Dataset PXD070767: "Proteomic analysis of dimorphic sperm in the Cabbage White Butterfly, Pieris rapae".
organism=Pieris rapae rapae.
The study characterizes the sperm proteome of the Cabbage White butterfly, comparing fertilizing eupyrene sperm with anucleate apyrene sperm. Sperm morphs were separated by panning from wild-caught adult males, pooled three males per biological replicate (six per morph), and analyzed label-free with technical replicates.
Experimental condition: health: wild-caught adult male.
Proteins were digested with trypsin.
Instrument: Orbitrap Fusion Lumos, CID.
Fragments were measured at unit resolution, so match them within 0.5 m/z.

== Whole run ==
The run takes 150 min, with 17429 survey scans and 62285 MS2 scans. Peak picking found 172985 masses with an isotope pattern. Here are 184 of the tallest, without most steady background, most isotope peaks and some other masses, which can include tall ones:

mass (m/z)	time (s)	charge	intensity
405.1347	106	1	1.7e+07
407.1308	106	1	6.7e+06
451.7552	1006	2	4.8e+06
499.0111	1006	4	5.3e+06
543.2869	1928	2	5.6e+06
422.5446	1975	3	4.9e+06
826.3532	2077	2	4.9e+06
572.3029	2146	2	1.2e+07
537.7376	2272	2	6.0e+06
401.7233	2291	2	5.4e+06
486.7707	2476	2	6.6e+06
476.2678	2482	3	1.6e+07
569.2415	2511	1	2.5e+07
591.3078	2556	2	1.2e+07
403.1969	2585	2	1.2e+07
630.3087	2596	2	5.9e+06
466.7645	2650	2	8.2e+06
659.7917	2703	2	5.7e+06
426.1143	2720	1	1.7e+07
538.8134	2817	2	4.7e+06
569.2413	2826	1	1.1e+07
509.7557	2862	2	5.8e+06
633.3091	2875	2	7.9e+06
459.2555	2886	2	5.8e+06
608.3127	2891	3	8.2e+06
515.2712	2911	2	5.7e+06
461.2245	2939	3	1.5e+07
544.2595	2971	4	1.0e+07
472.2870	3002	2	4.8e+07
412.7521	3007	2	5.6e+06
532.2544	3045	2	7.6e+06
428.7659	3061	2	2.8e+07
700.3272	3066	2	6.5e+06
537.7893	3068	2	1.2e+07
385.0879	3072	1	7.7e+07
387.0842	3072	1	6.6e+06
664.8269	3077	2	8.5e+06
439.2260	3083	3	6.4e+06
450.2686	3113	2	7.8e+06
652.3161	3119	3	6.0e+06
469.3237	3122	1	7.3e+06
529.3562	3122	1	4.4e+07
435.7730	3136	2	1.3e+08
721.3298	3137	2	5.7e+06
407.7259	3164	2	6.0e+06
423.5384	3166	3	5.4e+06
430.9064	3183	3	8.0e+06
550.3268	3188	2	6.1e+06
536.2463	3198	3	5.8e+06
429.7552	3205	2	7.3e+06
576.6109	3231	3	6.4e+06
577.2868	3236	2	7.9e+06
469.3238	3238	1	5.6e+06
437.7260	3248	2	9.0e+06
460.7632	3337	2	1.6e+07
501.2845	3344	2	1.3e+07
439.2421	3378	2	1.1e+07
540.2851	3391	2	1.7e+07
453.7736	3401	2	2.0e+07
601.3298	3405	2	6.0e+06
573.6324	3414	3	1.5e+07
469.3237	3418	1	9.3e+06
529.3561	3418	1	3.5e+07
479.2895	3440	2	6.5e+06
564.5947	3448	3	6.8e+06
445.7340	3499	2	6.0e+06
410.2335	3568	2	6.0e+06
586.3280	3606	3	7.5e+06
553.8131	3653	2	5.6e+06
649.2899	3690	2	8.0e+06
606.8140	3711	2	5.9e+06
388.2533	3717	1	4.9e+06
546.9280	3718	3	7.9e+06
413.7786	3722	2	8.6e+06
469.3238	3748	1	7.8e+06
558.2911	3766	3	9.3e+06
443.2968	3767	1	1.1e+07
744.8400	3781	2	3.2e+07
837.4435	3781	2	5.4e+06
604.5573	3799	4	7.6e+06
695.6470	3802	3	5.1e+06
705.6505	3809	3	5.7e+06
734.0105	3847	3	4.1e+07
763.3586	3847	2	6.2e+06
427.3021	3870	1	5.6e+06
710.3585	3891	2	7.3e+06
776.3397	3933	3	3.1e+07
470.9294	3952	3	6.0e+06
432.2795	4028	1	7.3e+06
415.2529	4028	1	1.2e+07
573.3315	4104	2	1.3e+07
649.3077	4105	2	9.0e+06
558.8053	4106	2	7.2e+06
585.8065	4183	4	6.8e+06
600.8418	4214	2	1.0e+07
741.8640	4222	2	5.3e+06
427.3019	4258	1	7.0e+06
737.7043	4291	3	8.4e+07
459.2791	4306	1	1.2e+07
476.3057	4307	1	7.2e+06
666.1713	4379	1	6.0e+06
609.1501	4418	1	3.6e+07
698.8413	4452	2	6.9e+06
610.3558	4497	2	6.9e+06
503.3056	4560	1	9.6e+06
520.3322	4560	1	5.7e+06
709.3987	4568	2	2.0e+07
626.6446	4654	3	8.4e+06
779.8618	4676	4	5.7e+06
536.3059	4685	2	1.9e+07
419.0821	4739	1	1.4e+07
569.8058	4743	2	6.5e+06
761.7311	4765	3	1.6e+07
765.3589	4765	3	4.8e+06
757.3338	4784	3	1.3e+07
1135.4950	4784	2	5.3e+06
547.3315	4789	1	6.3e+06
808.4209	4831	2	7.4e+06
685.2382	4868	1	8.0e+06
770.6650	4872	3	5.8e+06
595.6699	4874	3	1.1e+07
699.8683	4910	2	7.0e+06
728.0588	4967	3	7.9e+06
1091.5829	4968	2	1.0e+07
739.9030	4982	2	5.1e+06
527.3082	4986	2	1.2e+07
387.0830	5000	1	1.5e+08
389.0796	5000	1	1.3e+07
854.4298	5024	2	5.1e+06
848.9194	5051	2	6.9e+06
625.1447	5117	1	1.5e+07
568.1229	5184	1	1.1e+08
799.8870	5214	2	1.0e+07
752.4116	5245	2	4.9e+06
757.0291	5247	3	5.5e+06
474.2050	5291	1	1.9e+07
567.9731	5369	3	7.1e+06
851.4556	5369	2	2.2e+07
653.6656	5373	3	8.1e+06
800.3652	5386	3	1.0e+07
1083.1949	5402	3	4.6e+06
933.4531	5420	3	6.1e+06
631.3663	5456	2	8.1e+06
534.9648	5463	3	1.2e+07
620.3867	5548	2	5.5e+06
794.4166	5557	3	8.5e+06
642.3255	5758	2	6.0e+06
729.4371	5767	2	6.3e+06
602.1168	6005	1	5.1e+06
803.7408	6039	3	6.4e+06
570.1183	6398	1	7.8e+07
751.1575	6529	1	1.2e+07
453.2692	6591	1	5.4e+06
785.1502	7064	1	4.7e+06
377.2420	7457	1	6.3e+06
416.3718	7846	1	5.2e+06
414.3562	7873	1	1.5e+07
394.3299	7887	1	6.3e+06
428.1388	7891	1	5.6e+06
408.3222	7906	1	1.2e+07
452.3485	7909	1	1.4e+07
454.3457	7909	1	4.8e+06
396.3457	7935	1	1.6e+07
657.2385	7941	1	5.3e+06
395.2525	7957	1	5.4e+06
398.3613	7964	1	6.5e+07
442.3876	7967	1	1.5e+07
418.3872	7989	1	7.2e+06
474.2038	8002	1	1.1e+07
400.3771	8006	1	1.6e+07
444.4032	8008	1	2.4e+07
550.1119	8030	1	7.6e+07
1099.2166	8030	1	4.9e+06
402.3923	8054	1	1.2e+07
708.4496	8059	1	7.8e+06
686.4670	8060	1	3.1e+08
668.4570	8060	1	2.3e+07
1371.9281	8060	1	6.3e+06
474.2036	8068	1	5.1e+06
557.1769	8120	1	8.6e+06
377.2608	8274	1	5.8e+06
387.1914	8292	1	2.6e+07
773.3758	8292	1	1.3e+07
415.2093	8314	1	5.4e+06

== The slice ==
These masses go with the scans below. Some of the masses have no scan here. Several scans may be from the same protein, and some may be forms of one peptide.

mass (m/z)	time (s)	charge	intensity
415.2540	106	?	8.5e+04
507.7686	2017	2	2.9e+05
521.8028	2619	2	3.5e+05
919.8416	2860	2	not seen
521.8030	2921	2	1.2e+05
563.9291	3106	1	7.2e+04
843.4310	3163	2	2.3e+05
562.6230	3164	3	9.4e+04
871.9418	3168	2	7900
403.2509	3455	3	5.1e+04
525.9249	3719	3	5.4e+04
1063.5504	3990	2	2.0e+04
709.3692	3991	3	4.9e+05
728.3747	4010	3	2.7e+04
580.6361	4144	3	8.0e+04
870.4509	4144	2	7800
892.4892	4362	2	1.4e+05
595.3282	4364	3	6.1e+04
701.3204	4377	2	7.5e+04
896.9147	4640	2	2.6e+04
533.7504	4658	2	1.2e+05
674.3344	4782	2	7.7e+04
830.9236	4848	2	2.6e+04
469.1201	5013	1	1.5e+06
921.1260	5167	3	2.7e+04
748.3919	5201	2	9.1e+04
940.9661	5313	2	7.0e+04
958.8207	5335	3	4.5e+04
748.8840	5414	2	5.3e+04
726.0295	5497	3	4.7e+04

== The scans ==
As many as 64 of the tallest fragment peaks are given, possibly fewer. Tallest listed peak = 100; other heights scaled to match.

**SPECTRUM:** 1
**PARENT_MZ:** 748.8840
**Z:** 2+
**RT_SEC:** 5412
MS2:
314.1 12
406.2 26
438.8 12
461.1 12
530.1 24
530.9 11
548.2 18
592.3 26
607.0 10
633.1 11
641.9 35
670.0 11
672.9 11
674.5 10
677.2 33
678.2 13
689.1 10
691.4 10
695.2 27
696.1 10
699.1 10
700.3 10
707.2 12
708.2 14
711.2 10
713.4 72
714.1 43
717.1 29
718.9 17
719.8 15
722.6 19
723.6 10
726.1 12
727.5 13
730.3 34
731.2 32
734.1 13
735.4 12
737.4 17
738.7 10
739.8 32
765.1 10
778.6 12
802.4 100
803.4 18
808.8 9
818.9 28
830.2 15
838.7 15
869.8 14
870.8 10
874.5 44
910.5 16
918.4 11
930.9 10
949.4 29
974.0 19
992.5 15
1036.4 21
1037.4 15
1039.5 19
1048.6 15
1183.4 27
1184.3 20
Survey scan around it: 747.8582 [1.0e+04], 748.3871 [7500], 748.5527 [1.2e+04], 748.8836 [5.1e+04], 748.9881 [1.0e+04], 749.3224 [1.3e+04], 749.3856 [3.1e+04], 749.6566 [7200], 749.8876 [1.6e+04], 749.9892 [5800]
Ranked matches:
#1 DVVFSFPVTVSN[+0.9840]GK | fairly high, 95%
Source protein: Malate dehydrogenase (PIBRA_LOCUS6129, A0A9P0TF97, Pieris brassicae)
Interpreted peaks: 314.1: b3+, 406.2: y4+, 461.1: b4+, 530.1: b5-H2O+, 530.9: b5-H2O+ iso1, 548.2: b5+, 592.3: y11++, 641.9: y12++, 677.2: b6-H2O+, 678.2: b6-H2O+ iso1, 691.4: y13++, 695.2: b6+, 696.1: b6+ iso1, 739.8: p-H2O++, 802.4: y8+, 803.4: y8+ iso1, 949.4: y9+, 992.5: b9+, 1036.4: y10+, 1037.4: y10+ iso1, 1183.4: y11+, 1184.3: y11+ iso1

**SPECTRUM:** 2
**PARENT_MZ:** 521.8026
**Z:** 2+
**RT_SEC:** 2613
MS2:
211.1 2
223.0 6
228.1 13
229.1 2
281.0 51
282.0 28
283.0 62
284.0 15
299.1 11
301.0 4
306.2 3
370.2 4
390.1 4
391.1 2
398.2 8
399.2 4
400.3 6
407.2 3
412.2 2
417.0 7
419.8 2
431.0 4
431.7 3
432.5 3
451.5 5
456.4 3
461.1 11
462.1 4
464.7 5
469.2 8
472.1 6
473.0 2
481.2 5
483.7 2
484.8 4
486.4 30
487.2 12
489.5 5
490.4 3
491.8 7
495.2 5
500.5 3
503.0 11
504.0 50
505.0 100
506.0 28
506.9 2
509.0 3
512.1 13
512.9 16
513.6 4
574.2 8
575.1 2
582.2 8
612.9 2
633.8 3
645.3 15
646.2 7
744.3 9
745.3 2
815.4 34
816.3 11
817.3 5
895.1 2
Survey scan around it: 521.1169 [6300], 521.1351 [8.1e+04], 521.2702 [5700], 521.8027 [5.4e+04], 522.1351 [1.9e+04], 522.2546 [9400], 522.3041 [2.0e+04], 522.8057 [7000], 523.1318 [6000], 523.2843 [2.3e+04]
Ranked matches:
#1 VQAVAIANTR | high, 99%
Source protein: Cuticle protein (PIBRA_LOCUS6965, A0A9P0XD05, Pieris brassicae)
Interpreted peaks: 211.1: b2-NH3+, 228.1: b2+, 281.0: b3-H2O+, 299.1: b3+, 370.2: a4+, 390.1: y3+, 398.2: b4+, 461.1: y4+, 462.1: y4+ iso1, 469.2: b5+, 512.9: p-H2O++, 574.2: y5+, 575.1: y5+ iso1, 582.2: b6+, 645.3: y6+, 646.2: y6+ iso1, 744.3: y7+, 745.3: y7+ iso1, 815.4: y8+, 816.3: y8+ iso1

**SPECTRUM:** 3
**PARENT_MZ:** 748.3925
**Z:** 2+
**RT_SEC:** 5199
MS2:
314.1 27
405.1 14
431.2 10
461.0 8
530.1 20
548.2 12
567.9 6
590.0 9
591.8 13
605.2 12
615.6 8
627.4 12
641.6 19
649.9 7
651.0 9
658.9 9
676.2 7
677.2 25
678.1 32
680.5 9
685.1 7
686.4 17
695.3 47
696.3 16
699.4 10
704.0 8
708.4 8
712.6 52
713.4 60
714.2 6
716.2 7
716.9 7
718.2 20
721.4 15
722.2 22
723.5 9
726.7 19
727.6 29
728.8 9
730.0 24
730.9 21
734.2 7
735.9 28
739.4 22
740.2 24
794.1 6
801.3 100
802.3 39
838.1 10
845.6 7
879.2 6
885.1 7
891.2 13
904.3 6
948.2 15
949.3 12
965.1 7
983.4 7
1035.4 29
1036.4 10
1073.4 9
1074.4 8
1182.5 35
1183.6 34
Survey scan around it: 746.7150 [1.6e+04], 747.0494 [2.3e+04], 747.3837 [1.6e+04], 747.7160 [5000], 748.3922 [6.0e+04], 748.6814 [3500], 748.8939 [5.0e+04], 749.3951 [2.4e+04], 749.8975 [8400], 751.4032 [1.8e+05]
Relative to scan 1, the neutral mass is about 0.98 Da lighter. The peaks in common include scan 1's b3+, b4+, b5+ and b6+.
Ranked matches:
#1 DVVFSFPVTVSNGK | high, 99%
Source protein: Malate dehydrogenase (PIBRA_LOCUS6129, A0A9P0TF97, Pieris brassicae)
Interpreted peaks: 314.1: b3+, 405.1: y4+, 461.0: b4+, 530.1: b5-H2O+, 548.2: b5+, 591.8: y11++, 605.2: y6+, 677.2: b6-H2O+, 695.3: b6+, 696.3: b6+ iso1, 739.4: p-H2O++, 801.3: y8+, 802.3: y8+ iso1, 891.2: b8+, 1035.4: y10+, 1036.4: y10+ iso1, 1073.4: b10-H2O+, 1182.5: y11+

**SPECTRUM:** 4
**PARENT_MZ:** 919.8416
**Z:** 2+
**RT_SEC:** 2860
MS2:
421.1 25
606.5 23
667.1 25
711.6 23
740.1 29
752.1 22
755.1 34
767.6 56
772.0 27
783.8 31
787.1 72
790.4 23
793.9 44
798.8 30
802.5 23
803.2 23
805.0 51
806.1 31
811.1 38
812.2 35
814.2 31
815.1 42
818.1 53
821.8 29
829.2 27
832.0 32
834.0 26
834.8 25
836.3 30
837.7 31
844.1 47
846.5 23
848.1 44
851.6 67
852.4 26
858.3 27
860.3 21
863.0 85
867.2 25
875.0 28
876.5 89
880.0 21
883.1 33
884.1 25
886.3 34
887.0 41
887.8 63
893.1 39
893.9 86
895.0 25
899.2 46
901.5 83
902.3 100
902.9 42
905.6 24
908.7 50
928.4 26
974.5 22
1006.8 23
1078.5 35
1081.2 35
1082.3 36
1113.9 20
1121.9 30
Ranked matches:
#1 C[+57.0215]YESAFANGC[+57.0215]EEC[+57.0215]NK | low, 40%
Source protein: LIM zinc-binding domain-containing protein (PIBRA_LOCUS2121, A0A9P0T507, Pieris brassicae), if the peptide is right
Interpreted peaks: 421.1: y3+, 829.2: b7+, 1081.2: y9+

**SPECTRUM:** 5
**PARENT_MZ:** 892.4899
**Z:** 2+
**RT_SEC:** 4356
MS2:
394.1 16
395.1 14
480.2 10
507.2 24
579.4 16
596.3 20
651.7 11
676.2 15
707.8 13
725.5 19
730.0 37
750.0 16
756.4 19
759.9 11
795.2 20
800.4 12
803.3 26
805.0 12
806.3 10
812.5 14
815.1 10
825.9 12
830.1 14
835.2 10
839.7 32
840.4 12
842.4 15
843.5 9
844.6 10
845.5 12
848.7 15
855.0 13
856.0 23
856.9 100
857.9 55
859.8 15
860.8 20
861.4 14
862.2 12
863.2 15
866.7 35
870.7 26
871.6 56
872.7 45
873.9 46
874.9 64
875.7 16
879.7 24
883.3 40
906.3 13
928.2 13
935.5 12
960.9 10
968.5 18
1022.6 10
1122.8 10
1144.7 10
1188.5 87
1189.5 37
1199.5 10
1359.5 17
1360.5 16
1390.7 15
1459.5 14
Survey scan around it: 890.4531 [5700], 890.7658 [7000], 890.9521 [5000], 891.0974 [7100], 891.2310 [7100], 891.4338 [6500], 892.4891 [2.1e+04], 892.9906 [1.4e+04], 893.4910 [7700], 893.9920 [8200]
Ranked matches:
#1 ILVVGNPANTNALIC[+57.0215]SK | high, 99%
Source protein: Malate dehydrogenase (PIBRA_LOCUS6129, A0A9P0TF97, Pieris brassicae)
Interpreted peaks: 394.1: y3+, 507.2: y4+, 579.4: b6-NH3+, 596.3: b6+, 730.0: y14++, 861.4: b9-NH3+, 883.3: p-H2O++, 906.3: y8+, 1188.5: y11+, 1189.5: y11+ iso1, 1359.5: y13+, 1360.5: y13+ iso1, 1390.7: b14+

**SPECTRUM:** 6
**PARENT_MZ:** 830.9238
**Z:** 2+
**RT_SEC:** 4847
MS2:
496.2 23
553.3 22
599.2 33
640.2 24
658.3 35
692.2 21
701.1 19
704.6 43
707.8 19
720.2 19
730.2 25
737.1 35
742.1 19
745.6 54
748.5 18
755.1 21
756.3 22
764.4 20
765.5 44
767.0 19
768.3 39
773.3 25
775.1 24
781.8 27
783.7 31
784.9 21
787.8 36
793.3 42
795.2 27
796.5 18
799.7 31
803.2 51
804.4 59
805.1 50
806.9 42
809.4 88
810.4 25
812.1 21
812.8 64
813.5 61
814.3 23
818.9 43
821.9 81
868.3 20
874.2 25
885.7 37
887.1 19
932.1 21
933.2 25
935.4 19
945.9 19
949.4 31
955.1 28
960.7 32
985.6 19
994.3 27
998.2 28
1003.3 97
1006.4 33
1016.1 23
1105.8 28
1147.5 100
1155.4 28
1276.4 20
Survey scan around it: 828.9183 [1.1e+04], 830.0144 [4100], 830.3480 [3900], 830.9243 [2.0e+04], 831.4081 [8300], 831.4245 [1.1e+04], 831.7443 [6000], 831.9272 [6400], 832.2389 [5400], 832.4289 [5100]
Ranked matches:
#1 GLLTEGSPLTWEETK | high, 99%
Source protein: Glutamate--cysteine ligase (PIBRA_LOCUS9906, A0A9P0TRM9, Pieris brassicae)
Interpreted peaks: 496.2: b5-H2O+, 553.3: b6-H2O+, 640.2: b7-H2O+, 658.3: b7+, 692.2: y5+, 793.3: y6+, 821.9: p-H2O++, 868.3: b9+, 1003.3: y8+, 1147.5: y10+, 1155.4: b11+, 1276.4: y11+

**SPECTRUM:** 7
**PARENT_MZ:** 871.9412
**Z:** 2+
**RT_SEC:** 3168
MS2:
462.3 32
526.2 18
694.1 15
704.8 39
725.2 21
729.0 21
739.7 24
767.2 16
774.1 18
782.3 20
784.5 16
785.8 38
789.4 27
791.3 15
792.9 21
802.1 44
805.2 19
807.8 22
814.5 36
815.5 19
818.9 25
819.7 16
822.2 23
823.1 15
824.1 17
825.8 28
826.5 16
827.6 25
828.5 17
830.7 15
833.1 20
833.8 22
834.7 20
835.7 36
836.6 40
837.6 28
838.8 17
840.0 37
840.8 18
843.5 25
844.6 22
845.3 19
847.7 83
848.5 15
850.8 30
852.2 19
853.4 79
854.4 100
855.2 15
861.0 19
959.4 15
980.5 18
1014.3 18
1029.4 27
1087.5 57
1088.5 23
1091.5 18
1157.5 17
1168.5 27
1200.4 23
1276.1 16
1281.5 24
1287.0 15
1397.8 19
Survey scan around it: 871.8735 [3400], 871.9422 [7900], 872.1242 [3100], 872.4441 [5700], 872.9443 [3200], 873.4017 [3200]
Ranked matches: unknown

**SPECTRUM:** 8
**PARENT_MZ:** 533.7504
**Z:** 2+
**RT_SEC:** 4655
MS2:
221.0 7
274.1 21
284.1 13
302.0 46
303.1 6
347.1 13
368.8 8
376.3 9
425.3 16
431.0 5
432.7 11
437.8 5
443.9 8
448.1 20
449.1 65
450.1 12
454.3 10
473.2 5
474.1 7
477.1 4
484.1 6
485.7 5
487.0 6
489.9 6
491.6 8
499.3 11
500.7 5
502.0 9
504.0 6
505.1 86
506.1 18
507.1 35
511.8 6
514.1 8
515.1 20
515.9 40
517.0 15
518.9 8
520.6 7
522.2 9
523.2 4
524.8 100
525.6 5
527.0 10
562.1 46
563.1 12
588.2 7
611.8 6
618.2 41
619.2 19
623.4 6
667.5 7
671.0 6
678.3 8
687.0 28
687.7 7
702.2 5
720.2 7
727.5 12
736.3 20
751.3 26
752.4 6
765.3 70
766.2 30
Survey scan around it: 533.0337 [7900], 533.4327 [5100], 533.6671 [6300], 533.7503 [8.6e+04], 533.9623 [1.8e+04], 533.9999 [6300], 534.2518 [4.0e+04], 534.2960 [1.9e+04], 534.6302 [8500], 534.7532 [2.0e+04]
Ranked matches:
#1 DWFLGTGDR | high, 99%
Source protein: Malate dehydrogenase (PIBRA_LOCUS6129, A0A9P0TF97, Pieris brassicae)
Interpreted peaks: 274.1: a2+, 284.1: b2-H2O+, 302.0: b2+, 347.1: y3+, 448.1: y4+, 449.1: b3+, 450.1: b3+ iso1, 487.0: y5-H2O+, 505.1: y5+, 506.1: y5+ iso1, 524.8: p-H2O++, 562.1: b4+, 563.1: b4+ iso1, 618.2: y6+, 702.2: b6-H2O+, 720.2: b6+, 765.3: y7+, 766.2: y7+ iso1

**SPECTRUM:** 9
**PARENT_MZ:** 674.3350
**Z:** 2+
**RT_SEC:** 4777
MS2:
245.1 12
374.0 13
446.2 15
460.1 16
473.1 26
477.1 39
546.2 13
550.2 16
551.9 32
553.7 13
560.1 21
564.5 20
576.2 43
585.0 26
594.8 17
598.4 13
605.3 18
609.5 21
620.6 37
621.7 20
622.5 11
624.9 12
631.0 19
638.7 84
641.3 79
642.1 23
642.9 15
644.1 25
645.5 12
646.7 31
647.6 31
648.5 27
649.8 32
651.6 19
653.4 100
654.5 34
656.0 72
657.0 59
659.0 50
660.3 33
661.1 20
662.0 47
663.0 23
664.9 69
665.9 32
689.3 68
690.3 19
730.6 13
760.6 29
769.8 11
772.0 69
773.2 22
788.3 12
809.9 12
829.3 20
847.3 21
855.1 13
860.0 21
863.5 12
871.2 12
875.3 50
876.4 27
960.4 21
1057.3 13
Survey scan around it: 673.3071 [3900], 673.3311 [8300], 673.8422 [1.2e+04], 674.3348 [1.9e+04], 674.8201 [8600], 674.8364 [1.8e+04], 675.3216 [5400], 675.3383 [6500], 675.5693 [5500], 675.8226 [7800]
Ranked matches:
#1 [+42.0106]-SDEVSVIVDAGSK | high, 99%
Source protein: Actin (PIBRA_LOCUS14472, A0A9P0XKX4, Pieris brassicae)
Interpreted peaks: 374.0: b3+, 460.1: y5-NH3+, 473.1: b4+, 477.1: y5+, 560.1: b5+, 576.2: y6+, 664.9: p-H2O++, 689.3: y7+, 690.3: y7+ iso1, 788.3: y8+, 871.2: b8+, 875.3: y9+, 876.4: y9+ iso1, 1057.3: b10+

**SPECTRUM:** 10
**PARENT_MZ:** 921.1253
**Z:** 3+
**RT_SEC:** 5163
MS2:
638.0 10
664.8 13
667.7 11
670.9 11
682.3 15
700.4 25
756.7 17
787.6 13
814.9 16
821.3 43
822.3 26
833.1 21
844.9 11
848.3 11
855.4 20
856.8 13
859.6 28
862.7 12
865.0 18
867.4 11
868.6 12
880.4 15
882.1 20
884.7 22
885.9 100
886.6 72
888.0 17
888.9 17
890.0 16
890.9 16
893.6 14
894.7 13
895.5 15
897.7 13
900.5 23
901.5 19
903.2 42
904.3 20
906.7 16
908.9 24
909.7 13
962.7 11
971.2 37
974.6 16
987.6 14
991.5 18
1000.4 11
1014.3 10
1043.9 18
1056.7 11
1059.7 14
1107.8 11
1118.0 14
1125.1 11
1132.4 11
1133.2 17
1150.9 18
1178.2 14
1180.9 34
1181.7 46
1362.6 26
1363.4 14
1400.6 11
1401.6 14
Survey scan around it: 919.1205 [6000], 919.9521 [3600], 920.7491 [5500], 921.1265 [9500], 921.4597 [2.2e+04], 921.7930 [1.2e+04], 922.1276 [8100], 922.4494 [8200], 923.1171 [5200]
Ranked matches:
#1 AEVTFSDRVEDLPDPVAVGSYLPER | low, 40%
Source protein: Fibrous sheath-interacting protein 2 (PIBRA_LOCUS7899, A0A9P0TFP8, Pieris brassicae), if the peptide is right
Interpreted peaks: 700.4: y13++, 821.3: y7+, 822.3: y7+ iso1, 885.9: b16++, 971.2: b18++, 991.5: y9+, 1107.8: y20++, 1180.9: b22++ or y21++, 1362.6: b12+, 1363.4: b12+ iso1

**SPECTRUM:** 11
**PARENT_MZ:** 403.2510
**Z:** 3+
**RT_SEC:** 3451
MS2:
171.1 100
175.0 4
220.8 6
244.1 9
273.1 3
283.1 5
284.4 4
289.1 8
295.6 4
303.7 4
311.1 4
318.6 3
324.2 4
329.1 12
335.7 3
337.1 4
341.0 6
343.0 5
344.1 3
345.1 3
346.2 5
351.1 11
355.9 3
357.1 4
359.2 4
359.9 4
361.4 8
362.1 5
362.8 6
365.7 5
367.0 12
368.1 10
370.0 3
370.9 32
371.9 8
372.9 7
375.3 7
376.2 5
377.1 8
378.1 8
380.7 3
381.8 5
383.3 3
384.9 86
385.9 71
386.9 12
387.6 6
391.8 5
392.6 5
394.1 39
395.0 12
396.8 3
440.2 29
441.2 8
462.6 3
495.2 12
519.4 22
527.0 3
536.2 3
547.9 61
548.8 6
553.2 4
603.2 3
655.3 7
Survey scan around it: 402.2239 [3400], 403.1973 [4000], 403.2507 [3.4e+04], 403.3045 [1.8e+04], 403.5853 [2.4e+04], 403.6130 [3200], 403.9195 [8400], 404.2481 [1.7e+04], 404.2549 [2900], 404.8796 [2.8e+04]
Ranked matches:
#1 LGLENKLPVPK | high, 99%
Source protein: Fibrous sheath-interacting protein 2 (PIBRA_LOCUS7899, A0A9P0TFP8, Pieris brassicae)
Interpreted peaks: 171.1: b2+, 244.1: y2+, 384.9: b7++, 440.2: y4+, 441.2: y4+ iso1, 519.4: y9++, 547.9: y10++, 553.2: y5+, 655.3: b6+

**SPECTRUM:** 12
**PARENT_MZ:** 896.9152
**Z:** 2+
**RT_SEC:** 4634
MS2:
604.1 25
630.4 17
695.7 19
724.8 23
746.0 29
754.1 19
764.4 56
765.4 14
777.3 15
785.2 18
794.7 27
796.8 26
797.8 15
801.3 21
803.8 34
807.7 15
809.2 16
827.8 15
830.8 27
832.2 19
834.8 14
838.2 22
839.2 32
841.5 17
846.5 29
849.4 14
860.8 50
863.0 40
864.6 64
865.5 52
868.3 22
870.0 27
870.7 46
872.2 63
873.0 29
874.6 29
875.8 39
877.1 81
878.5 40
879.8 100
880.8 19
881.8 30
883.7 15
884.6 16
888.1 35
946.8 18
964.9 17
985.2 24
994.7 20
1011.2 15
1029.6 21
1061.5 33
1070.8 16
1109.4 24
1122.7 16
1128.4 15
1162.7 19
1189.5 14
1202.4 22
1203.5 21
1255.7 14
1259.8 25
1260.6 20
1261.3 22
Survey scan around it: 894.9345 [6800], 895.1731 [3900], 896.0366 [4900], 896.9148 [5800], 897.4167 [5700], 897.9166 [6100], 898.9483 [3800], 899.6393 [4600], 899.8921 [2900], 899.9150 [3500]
Ranked matches:
#1 GFITDGPDIIC[+57.0215]PEC[+57.0215]AK | high, 99%
Source protein: LIM zinc-binding domain-containing protein (PIBRA_LOCUS2121, A0A9P0T507, Pieris brassicae)
Interpreted peaks: 604.1: y5+, 630.4: y11++, 764.4: y6+, 765.4: y6+ iso1, 785.2: b8-H2O+, 877.1: y7+, 888.1: p-H2O++, 1029.6: b10+, 1189.5: b11+, 1202.4: y10+, 1203.5: y10+ iso1

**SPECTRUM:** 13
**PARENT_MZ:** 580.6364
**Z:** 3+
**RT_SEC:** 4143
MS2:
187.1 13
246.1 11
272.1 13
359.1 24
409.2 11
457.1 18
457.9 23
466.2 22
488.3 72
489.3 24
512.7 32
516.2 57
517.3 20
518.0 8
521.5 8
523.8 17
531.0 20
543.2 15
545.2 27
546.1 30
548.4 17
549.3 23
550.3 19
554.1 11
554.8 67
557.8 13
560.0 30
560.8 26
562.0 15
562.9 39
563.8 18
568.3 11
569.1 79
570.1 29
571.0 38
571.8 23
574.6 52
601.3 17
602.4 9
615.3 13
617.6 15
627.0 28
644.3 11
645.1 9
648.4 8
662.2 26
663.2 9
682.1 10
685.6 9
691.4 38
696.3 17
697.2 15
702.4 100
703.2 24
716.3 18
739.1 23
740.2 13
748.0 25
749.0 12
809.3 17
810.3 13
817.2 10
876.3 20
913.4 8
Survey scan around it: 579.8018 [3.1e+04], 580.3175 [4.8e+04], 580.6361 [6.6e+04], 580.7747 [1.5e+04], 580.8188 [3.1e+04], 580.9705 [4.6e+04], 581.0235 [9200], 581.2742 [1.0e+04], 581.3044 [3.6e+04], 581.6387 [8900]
Ranked matches:
#1 KAEVYAFNTDLELAR | high, 99%
Source protein: Fibrous sheath-interacting protein 2 (PIBRA_LOCUS7899, A0A9P0TFP8, Pieris brassicae)
Interpreted peaks: 246.1: y2+, 359.1: y3+, 409.2: y7++, 466.2: y8++, 488.3: y4+, 489.3: y4+ iso1, 512.7: b9++, 574.6: p-H2O+++, 601.3: y5+, 627.0: b11++, 644.3: b6-H2O+, 662.2: b6+, 663.2: b6+ iso1, 691.4: b12++, 716.3: y6+, 748.0: b13++, 809.3: b7+

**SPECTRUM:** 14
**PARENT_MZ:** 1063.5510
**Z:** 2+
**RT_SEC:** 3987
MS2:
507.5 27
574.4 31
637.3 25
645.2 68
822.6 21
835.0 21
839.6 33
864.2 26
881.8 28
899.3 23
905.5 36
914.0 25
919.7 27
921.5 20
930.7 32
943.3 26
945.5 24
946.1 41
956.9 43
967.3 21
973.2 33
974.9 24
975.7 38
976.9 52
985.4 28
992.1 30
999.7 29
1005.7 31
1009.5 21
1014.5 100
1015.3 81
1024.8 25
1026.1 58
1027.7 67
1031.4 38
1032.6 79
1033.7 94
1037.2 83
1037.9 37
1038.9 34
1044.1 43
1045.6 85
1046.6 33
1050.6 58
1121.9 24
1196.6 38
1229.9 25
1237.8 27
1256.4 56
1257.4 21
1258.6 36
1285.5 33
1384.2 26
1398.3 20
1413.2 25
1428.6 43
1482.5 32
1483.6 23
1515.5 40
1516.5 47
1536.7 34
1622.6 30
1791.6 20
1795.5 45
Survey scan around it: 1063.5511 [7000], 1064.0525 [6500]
Ranked matches:
#1 AQAAAVVSTANQAQAVADNVAR | fairly high, 90%
Source protein: Cuticle protein (PIBRA_LOCUS6965, A0A9P0XD05, Pieris brassicae)
Interpreted peaks: 574.4: y5+, 645.2: y6+, 943.3: y9+, 967.3: b11-NH3+, 1014.5: y10+, 1015.3: y10+ iso1, 1256.4: y12+, 1257.4: y12+ iso1, 1428.6: y14+, 1515.5: y15+, 1516.5: y15+ iso1

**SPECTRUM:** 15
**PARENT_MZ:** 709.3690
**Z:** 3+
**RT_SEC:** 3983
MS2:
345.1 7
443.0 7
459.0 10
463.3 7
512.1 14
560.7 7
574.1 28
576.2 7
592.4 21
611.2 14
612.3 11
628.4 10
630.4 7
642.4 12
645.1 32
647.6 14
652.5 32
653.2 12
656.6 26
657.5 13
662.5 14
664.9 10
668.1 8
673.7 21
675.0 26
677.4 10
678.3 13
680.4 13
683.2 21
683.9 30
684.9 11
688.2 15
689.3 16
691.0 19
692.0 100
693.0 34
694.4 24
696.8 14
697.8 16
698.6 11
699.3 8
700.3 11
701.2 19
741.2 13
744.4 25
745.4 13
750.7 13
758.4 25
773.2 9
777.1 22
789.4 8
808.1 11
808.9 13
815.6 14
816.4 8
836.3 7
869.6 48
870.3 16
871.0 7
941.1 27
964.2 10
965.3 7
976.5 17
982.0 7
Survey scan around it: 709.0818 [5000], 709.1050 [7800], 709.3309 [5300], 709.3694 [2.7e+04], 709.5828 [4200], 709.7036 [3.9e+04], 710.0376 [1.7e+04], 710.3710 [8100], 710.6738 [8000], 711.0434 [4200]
Ranked matches:
#1 AQAAAVVSTANQAQAVADNVAR | high, 99%
Source protein: Cuticle protein (PIBRA_LOCUS6965, A0A9P0XD05, Pieris brassicae)
Interpreted peaks: 345.1: y3+, 459.0: y4+, 512.1: b6+, 574.1: y5+, 592.4: b13++, 611.2: b7+, 645.1: y6+, 692.0: b15++, 741.2: b16++, 744.4: y7+, 745.4: y7+ iso1, 758.4: y15++, 870.3: b10+, 976.5: b21++

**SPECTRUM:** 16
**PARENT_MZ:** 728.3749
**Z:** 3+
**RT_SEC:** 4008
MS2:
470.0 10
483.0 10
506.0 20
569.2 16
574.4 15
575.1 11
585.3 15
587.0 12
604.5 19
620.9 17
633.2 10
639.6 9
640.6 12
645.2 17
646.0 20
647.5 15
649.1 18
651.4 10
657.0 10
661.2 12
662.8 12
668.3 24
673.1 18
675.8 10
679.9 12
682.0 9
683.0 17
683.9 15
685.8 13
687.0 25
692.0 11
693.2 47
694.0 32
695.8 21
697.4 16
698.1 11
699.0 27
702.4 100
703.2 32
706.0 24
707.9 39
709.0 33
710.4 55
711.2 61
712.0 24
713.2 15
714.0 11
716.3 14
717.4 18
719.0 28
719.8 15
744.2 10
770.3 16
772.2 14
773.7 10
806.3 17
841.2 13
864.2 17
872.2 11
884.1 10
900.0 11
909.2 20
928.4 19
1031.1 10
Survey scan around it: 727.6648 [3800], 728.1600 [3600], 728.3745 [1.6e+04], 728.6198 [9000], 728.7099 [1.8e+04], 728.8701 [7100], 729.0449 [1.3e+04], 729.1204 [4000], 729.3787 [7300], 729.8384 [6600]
Ranked matches:
#1 [+57.0215]-AQAAAVVSTANQAQAVADNVAR | very low, 35%
Source protein: Cuticle protein (PIBRA_LOCUS6965, A0A9P0XD05, Pieris brassicae), if the peptide is right
Interpreted peaks: 569.2: b6+, 574.4: y5+, 585.3: b12++, 620.9: b13++, 645.2: y6+, 668.3: b7+, 744.2: y7+, 928.4: y19++

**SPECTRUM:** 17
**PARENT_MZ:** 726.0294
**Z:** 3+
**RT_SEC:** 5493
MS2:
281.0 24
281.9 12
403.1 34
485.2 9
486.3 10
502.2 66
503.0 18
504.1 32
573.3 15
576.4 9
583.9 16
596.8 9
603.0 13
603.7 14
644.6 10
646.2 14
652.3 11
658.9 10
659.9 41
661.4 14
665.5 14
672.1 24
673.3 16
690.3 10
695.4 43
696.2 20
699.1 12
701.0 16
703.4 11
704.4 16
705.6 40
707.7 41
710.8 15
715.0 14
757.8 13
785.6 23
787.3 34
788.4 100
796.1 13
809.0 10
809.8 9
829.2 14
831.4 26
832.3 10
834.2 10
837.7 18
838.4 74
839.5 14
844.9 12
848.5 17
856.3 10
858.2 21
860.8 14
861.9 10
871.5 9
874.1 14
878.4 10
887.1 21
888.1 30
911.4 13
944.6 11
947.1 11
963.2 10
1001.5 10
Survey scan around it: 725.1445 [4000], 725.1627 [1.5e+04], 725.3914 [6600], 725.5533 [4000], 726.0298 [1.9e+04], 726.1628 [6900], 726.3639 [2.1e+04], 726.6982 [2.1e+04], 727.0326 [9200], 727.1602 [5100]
Ranked matches:
#1 HPIEWGEAVEGLADAVVNNR | high, 99%
Source protein: Fibrous sheath-interacting protein 2 (PIBRA_LOCUS7899, A0A9P0TFP8, Pieris brassicae)
Interpreted peaks: 403.1: y3+, 485.2: y4-NH3+, 502.2: y4+, 503.0: y4+ iso1, 603.7: b11++, 659.9: b12++, 695.4: b13++, 757.8: y15++, 787.3: y7+, 788.4: b15++, 944.6: b18++, 1001.5: b19++ or b9-H2O+

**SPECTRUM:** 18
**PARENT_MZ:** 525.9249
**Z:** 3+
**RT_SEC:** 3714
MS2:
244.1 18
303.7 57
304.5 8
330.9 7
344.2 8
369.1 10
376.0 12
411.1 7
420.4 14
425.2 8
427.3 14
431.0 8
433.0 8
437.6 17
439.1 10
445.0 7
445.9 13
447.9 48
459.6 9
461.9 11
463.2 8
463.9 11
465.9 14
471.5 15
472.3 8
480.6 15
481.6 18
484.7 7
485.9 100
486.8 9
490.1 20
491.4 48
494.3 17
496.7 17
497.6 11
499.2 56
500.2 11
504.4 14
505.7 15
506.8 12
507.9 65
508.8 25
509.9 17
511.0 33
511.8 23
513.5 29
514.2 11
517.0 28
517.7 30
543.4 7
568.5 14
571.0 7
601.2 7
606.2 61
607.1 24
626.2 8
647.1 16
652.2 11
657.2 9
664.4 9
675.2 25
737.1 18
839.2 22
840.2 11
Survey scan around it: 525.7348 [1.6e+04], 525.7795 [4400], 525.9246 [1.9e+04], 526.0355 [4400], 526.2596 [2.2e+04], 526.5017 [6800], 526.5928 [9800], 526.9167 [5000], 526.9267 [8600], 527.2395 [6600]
Ranked matches:
#1 KGPPESGWMPGFGTK | low, 45%
Source protein: Fructose-bisphosphate aldolase (PMACD_LOCUS3545, A0A821PCK8, Pieris macdunnoughi), if the peptide is right
Interpreted peaks: 303.7: y6++, 369.1: y7++, 411.1: b8-H2O++, 461.9: y8++, 485.9: b9++, 606.2: y6+, 607.1: y6+ iso1, 647.1: y12++, 737.1: y7+, 839.2: b8+, 840.2: b8+ iso1

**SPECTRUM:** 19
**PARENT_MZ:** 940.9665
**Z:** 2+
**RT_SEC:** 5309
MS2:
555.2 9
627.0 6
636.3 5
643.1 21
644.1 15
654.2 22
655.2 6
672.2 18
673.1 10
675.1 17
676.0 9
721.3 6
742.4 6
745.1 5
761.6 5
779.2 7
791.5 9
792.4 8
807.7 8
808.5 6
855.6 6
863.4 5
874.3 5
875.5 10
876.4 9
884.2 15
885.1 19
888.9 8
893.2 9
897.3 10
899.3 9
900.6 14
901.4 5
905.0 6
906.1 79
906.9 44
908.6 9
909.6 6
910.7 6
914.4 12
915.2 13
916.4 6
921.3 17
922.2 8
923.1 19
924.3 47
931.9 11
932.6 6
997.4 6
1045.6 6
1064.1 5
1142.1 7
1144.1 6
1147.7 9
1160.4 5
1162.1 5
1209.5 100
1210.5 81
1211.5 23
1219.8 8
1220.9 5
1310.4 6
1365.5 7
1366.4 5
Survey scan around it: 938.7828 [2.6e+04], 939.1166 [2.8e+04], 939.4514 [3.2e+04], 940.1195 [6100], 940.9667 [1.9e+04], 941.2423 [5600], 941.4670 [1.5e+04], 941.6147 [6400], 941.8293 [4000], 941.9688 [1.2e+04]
Ranked matches:
#1 EGLTDGVPDIYFGGEAIK | fairly high, 90%
Source protein: Actin (PIBRA_LOCUS14472, A0A9P0XKX4, Pieris brassicae)
Interpreted peaks: 555.2: b6-H2O+, 654.2: b7-H2O+, 655.2: b7-H2O+ iso1, 672.2: b7+, 673.1: b7+ iso1, 721.3: y7+, 791.5: y15++, 884.2: b9+ or y8+, 931.9: p-H2O++, 1160.4: b11+, 1209.5: y11+, 1210.5: y11+ iso1, 1365.5: y13+, 1366.4: y13+ iso1

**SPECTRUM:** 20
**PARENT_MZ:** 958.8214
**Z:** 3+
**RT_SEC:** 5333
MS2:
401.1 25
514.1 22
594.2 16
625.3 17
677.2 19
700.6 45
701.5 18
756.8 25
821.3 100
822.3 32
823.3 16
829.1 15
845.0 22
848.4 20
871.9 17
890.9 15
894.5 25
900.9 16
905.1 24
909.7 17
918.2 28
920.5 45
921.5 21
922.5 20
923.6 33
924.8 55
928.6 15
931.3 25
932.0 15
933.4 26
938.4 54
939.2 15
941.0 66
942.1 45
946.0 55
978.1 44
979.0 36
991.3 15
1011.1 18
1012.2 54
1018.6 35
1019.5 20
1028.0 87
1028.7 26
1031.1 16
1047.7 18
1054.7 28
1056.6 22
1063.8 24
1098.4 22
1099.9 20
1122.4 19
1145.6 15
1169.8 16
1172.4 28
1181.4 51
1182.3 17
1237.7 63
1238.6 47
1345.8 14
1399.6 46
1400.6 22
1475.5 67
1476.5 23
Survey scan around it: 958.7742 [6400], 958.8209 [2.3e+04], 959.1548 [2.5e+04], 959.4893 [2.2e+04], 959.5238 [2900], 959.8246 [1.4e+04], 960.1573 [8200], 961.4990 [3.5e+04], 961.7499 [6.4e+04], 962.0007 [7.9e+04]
Ranked matches:
#1 LAEVTFSDRVEDLPDPVAVGSYLPER | high, 99%
Source protein: Fibrous sheath-interacting protein 2 (PIBRA_LOCUS7899, A0A9P0TFP8, Pieris brassicae)
Interpreted peaks: 401.1: y3+, 514.1: b5+ or y4+, 594.2: y11++, 677.2: y5+, 700.6: y13++, 756.8: y14++, 821.3: y7+, 822.3: y7+ iso1, 920.5: y8+, 921.5: y8+ iso1, 928.6: y17++, 933.4: b17-H2O++, 978.1: b18++, 991.3: y9+, 1018.6: b19-H2O++, 1028.0: b19++, 1063.8: y19++, 1099.9: b21++, 1181.4: y21++ or b22++, 1237.7: b23++, 1345.8: y24++, 1399.6: y13+, 1400.6: y13+ iso1, 1475.5: b13+, 1476.5: b13+ iso1

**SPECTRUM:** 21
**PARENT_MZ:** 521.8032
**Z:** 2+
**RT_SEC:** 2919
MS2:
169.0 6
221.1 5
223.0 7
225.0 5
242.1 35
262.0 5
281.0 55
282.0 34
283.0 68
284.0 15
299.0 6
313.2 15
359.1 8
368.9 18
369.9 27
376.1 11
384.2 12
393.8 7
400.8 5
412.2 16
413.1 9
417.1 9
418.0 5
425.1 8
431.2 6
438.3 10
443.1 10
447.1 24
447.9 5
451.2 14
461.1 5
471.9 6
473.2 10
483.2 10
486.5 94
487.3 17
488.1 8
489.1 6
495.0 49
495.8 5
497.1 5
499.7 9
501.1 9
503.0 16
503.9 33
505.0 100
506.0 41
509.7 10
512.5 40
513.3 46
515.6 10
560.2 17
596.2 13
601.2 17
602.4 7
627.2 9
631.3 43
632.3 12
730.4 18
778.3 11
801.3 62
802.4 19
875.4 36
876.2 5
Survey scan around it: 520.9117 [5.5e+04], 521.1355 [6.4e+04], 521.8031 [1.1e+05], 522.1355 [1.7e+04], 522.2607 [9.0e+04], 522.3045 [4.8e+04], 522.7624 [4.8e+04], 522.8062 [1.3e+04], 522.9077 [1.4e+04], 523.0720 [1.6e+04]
Ranked matches:
#1 LQAVALANSR | high, 99%
Source protein: a variant or close relative of Cuticle protein (PIBRA_LOCUS6965, A0A9P0XD05, Pieris brassicae)
Interpreted peaks: 225.0: b2-NH3+, 242.1: b2+, 262.0: y2+, 281.0: y5++, 313.2: b3+, 359.1: y3-NH3+, 376.1: y3+, 384.2: a4+, 412.2: b4+, 447.1: y4+, 483.2: b5+, 512.5: p-H2O++, 560.2: y5+, 596.2: b6+, 631.3: y6+, 632.3: y6+ iso1, 730.4: y7+, 801.3: y8+, 802.4: y8+ iso1

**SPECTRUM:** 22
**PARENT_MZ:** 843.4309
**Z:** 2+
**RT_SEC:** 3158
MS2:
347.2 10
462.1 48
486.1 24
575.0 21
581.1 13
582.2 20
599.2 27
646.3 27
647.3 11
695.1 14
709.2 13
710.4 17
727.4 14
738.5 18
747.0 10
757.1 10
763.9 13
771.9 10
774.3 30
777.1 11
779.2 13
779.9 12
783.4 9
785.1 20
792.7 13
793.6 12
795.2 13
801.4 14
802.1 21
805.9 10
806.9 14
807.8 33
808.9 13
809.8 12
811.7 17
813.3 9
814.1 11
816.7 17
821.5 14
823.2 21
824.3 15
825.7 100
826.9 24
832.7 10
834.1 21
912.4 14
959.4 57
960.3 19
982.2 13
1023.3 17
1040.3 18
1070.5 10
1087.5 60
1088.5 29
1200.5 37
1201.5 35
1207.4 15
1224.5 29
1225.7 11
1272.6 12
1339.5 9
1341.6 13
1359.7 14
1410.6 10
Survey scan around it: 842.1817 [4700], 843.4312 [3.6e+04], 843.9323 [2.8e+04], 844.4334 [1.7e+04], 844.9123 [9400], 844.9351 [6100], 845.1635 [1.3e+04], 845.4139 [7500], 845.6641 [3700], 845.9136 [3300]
Ranked matches:
#1 AGQASAIQNAQALDATR | high, 99%
Source protein: Cuticle protein (PIBRA_LOCUS6965, A0A9P0XD05, Pieris brassicae)
Interpreted peaks: 347.2: y3+, 462.1: y4+, 486.1: b6+, 581.1: b7-H2O+, 582.2: b7-NH3+, 599.2: b7+, 646.3: y6+, 647.3: y6+ iso1, 709.2: b8-H2O+, 727.4: b8+, 774.3: y7+, 807.8: y16++, 813.3: a9+, 823.2: b9-H2O+, 912.4: b10+, 959.4: y9+, 960.3: y9+ iso1, 1023.3: b11-NH3+, 1040.3: b11+, 1087.5: y10+, 1088.5: y10+ iso1, 1200.5: y11+, 1201.5: y11+ iso1, 1207.4: b13-NH3+, 1224.5: b13+, 1225.7: b13+ iso1, 1339.5: b14+, 1341.6: y13-NH3+, 1410.6: b15+

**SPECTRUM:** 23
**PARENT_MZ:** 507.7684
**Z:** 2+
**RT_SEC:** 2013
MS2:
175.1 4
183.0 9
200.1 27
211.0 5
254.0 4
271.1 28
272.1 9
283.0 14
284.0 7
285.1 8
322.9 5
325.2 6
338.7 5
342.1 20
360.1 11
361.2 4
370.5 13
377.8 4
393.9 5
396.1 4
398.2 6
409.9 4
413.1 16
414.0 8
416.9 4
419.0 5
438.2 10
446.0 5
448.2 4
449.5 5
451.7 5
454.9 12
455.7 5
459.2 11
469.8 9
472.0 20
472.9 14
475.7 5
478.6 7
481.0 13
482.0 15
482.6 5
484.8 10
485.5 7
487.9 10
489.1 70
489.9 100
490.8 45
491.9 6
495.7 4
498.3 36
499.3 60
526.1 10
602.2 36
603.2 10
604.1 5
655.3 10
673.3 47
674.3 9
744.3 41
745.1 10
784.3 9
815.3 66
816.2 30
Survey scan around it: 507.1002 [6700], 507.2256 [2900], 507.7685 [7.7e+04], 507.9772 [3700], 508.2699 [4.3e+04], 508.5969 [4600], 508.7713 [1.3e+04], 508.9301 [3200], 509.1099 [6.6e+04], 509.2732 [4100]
Ranked matches:
#1 AQAAALENAR | high, 99%
Source protein: Cuticle protein (PIBRA_LOCUS6965, A0A9P0XD05, Pieris brassicae)
Interpreted peaks: 175.1: y1+, 183.0: b2-NH3+, 200.1: b2+, 254.0: b3-NH3+, 271.1: b3+, 325.2: b4-NH3+, 342.1: b4+, 360.1: y3+, 361.2: y3+ iso1, 396.1: b5-NH3+, 413.1: b5+, 489.1: y4+, 526.1: b6+, 602.2: y5+, 603.2: y5+ iso1, 655.3: b7+, 673.3: y6+, 674.3: y6+ iso1, 744.3: y7+, 745.1: y7+ iso1, 815.3: y8+, 816.2: y8+ iso1

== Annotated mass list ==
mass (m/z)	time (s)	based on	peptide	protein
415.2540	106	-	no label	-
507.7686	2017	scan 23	AQAAALENAR	Cuticle protein (A0A9P0XD05)
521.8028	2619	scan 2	VQAVAIANTR	Cuticle protein (A0A9P0XD05)
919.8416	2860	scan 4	C[+57.0215]YESAFANGC[+57.0215]EEC[+57.0215]NK (only a guess)	LIM zinc-binding domain-containing protein (A0A9P0T507), if the peptide is right
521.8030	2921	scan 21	LQAVALANSR	a variant or close relative of Cuticle protein (A0A9P0XD05)
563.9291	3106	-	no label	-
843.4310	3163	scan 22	AGQASAIQNAQALDATR	Cuticle protein (A0A9P0XD05)
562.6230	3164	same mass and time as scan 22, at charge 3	AGQASAIQNAQALDATR	Cuticle protein (A0A9P0XD05)
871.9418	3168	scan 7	no label	-
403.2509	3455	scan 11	LGLENKLPVPK	Fibrous sheath-interacting protein 2 (A0A9P0TFP8)
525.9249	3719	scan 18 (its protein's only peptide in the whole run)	KGPPESGWMPGFGTK (only a guess)	Fructose-bisphosphate aldolase (A0A821PCK8), if the peptide is right (rests on one peptide)
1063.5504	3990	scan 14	AQAAAVVSTANQAQAVADNVAR	Cuticle protein (A0A9P0XD05)
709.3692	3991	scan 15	AQAAAVVSTANQAQAVADNVAR	Cuticle protein (A0A9P0XD05)
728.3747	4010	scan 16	[+57.0215]-AQAAAVVSTANQAQAVADNVAR (only a guess)	Cuticle protein (A0A9P0XD05), if the peptide is right
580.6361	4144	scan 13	KAEVYAFNTDLELAR	Fibrous sheath-interacting protein 2 (A0A9P0TFP8)
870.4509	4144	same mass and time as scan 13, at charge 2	KAEVYAFNTDLELAR	Fibrous sheath-interacting protein 2 (A0A9P0TFP8)
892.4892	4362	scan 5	ILVVGNPANTNALIC[+57.0215]SK	Malate dehydrogenase (A0A9P0TF97)
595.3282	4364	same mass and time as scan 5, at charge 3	ILVVGNPANTNALIC[+57.0215]SK	Malate dehydrogenase (A0A9P0TF97)
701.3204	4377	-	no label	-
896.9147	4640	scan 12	GFITDGPDIIC[+57.0215]PEC[+57.0215]AK	LIM zinc-binding domain-containing protein (A0A9P0T507)
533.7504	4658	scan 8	DWFLGTGDR	Malate dehydrogenase (A0A9P0TF97)
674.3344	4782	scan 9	[+42.0106]-SDEVSVIVDAGSK	Actin (A0A9P0XKX4)
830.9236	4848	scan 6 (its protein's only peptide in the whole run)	GLLTEGSPLTWEETK	Glutamate--cysteine ligase (A0A9P0TRM9) (rests on one peptide)
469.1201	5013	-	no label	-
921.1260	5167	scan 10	AEVTFSDRVEDLPDPVAVGSYLPER (only a guess)	Fibrous sheath-interacting protein 2 (A0A9P0TFP8), if the peptide is right
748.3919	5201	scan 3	DVVFSFPVTVSNGK	Malate dehydrogenase (A0A9P0TF97)
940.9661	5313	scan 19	EGLTDGVPDIYFGGEAIK	Actin (A0A9P0XKX4)
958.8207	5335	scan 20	LAEVTFSDRVEDLPDPVAVGSYLPER	Fibrous sheath-interacting protein 2 (A0A9P0TFP8)
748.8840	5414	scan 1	DVVFSFPVTVSN[+0.9840]GK	Malate dehydrogenase (A0A9P0TF97)
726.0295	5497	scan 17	HPIEWGEAVEGLADAVVNNR	Fibrous sheath-interacting protein 2 (A0A9P0TFP8)

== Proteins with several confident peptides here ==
- Scans 1, 3, 5 and 8: 3 peptides of Malate dehydrogenase (PIBRA_LOCUS6129, A0A9P0TF97, Pieris brassicae). These scans cover residues 126-142, 256-264 and 281-294 of its 330 residues.
- Scans 2, 14, 15, 21, 22 and 23: 5 peptides of Cuticle protein (PIBRA_LOCUS6965, A0A9P0XD05, Pieris brassicae) or of its close relatives. Scan 16 may belong here too.
- Scans 9 and 19: 2 peptides of Actin (PIBRA_LOCUS14472, A0A9P0XKX4, Pieris brassicae). These scans cover residues 2-14 and 40-57 of its 372 residues.
- Scans 11, 13, 17 and 20: 4 peptides of Fibrous sheath-interacting protein 2 (PIBRA_LOCUS7899, A0A9P0TFP8, Pieris brassicae). These scans cover residues 51-61, 343-357, 549-574 and 614-633 of its 690 residues. Scan 10 may belong here too.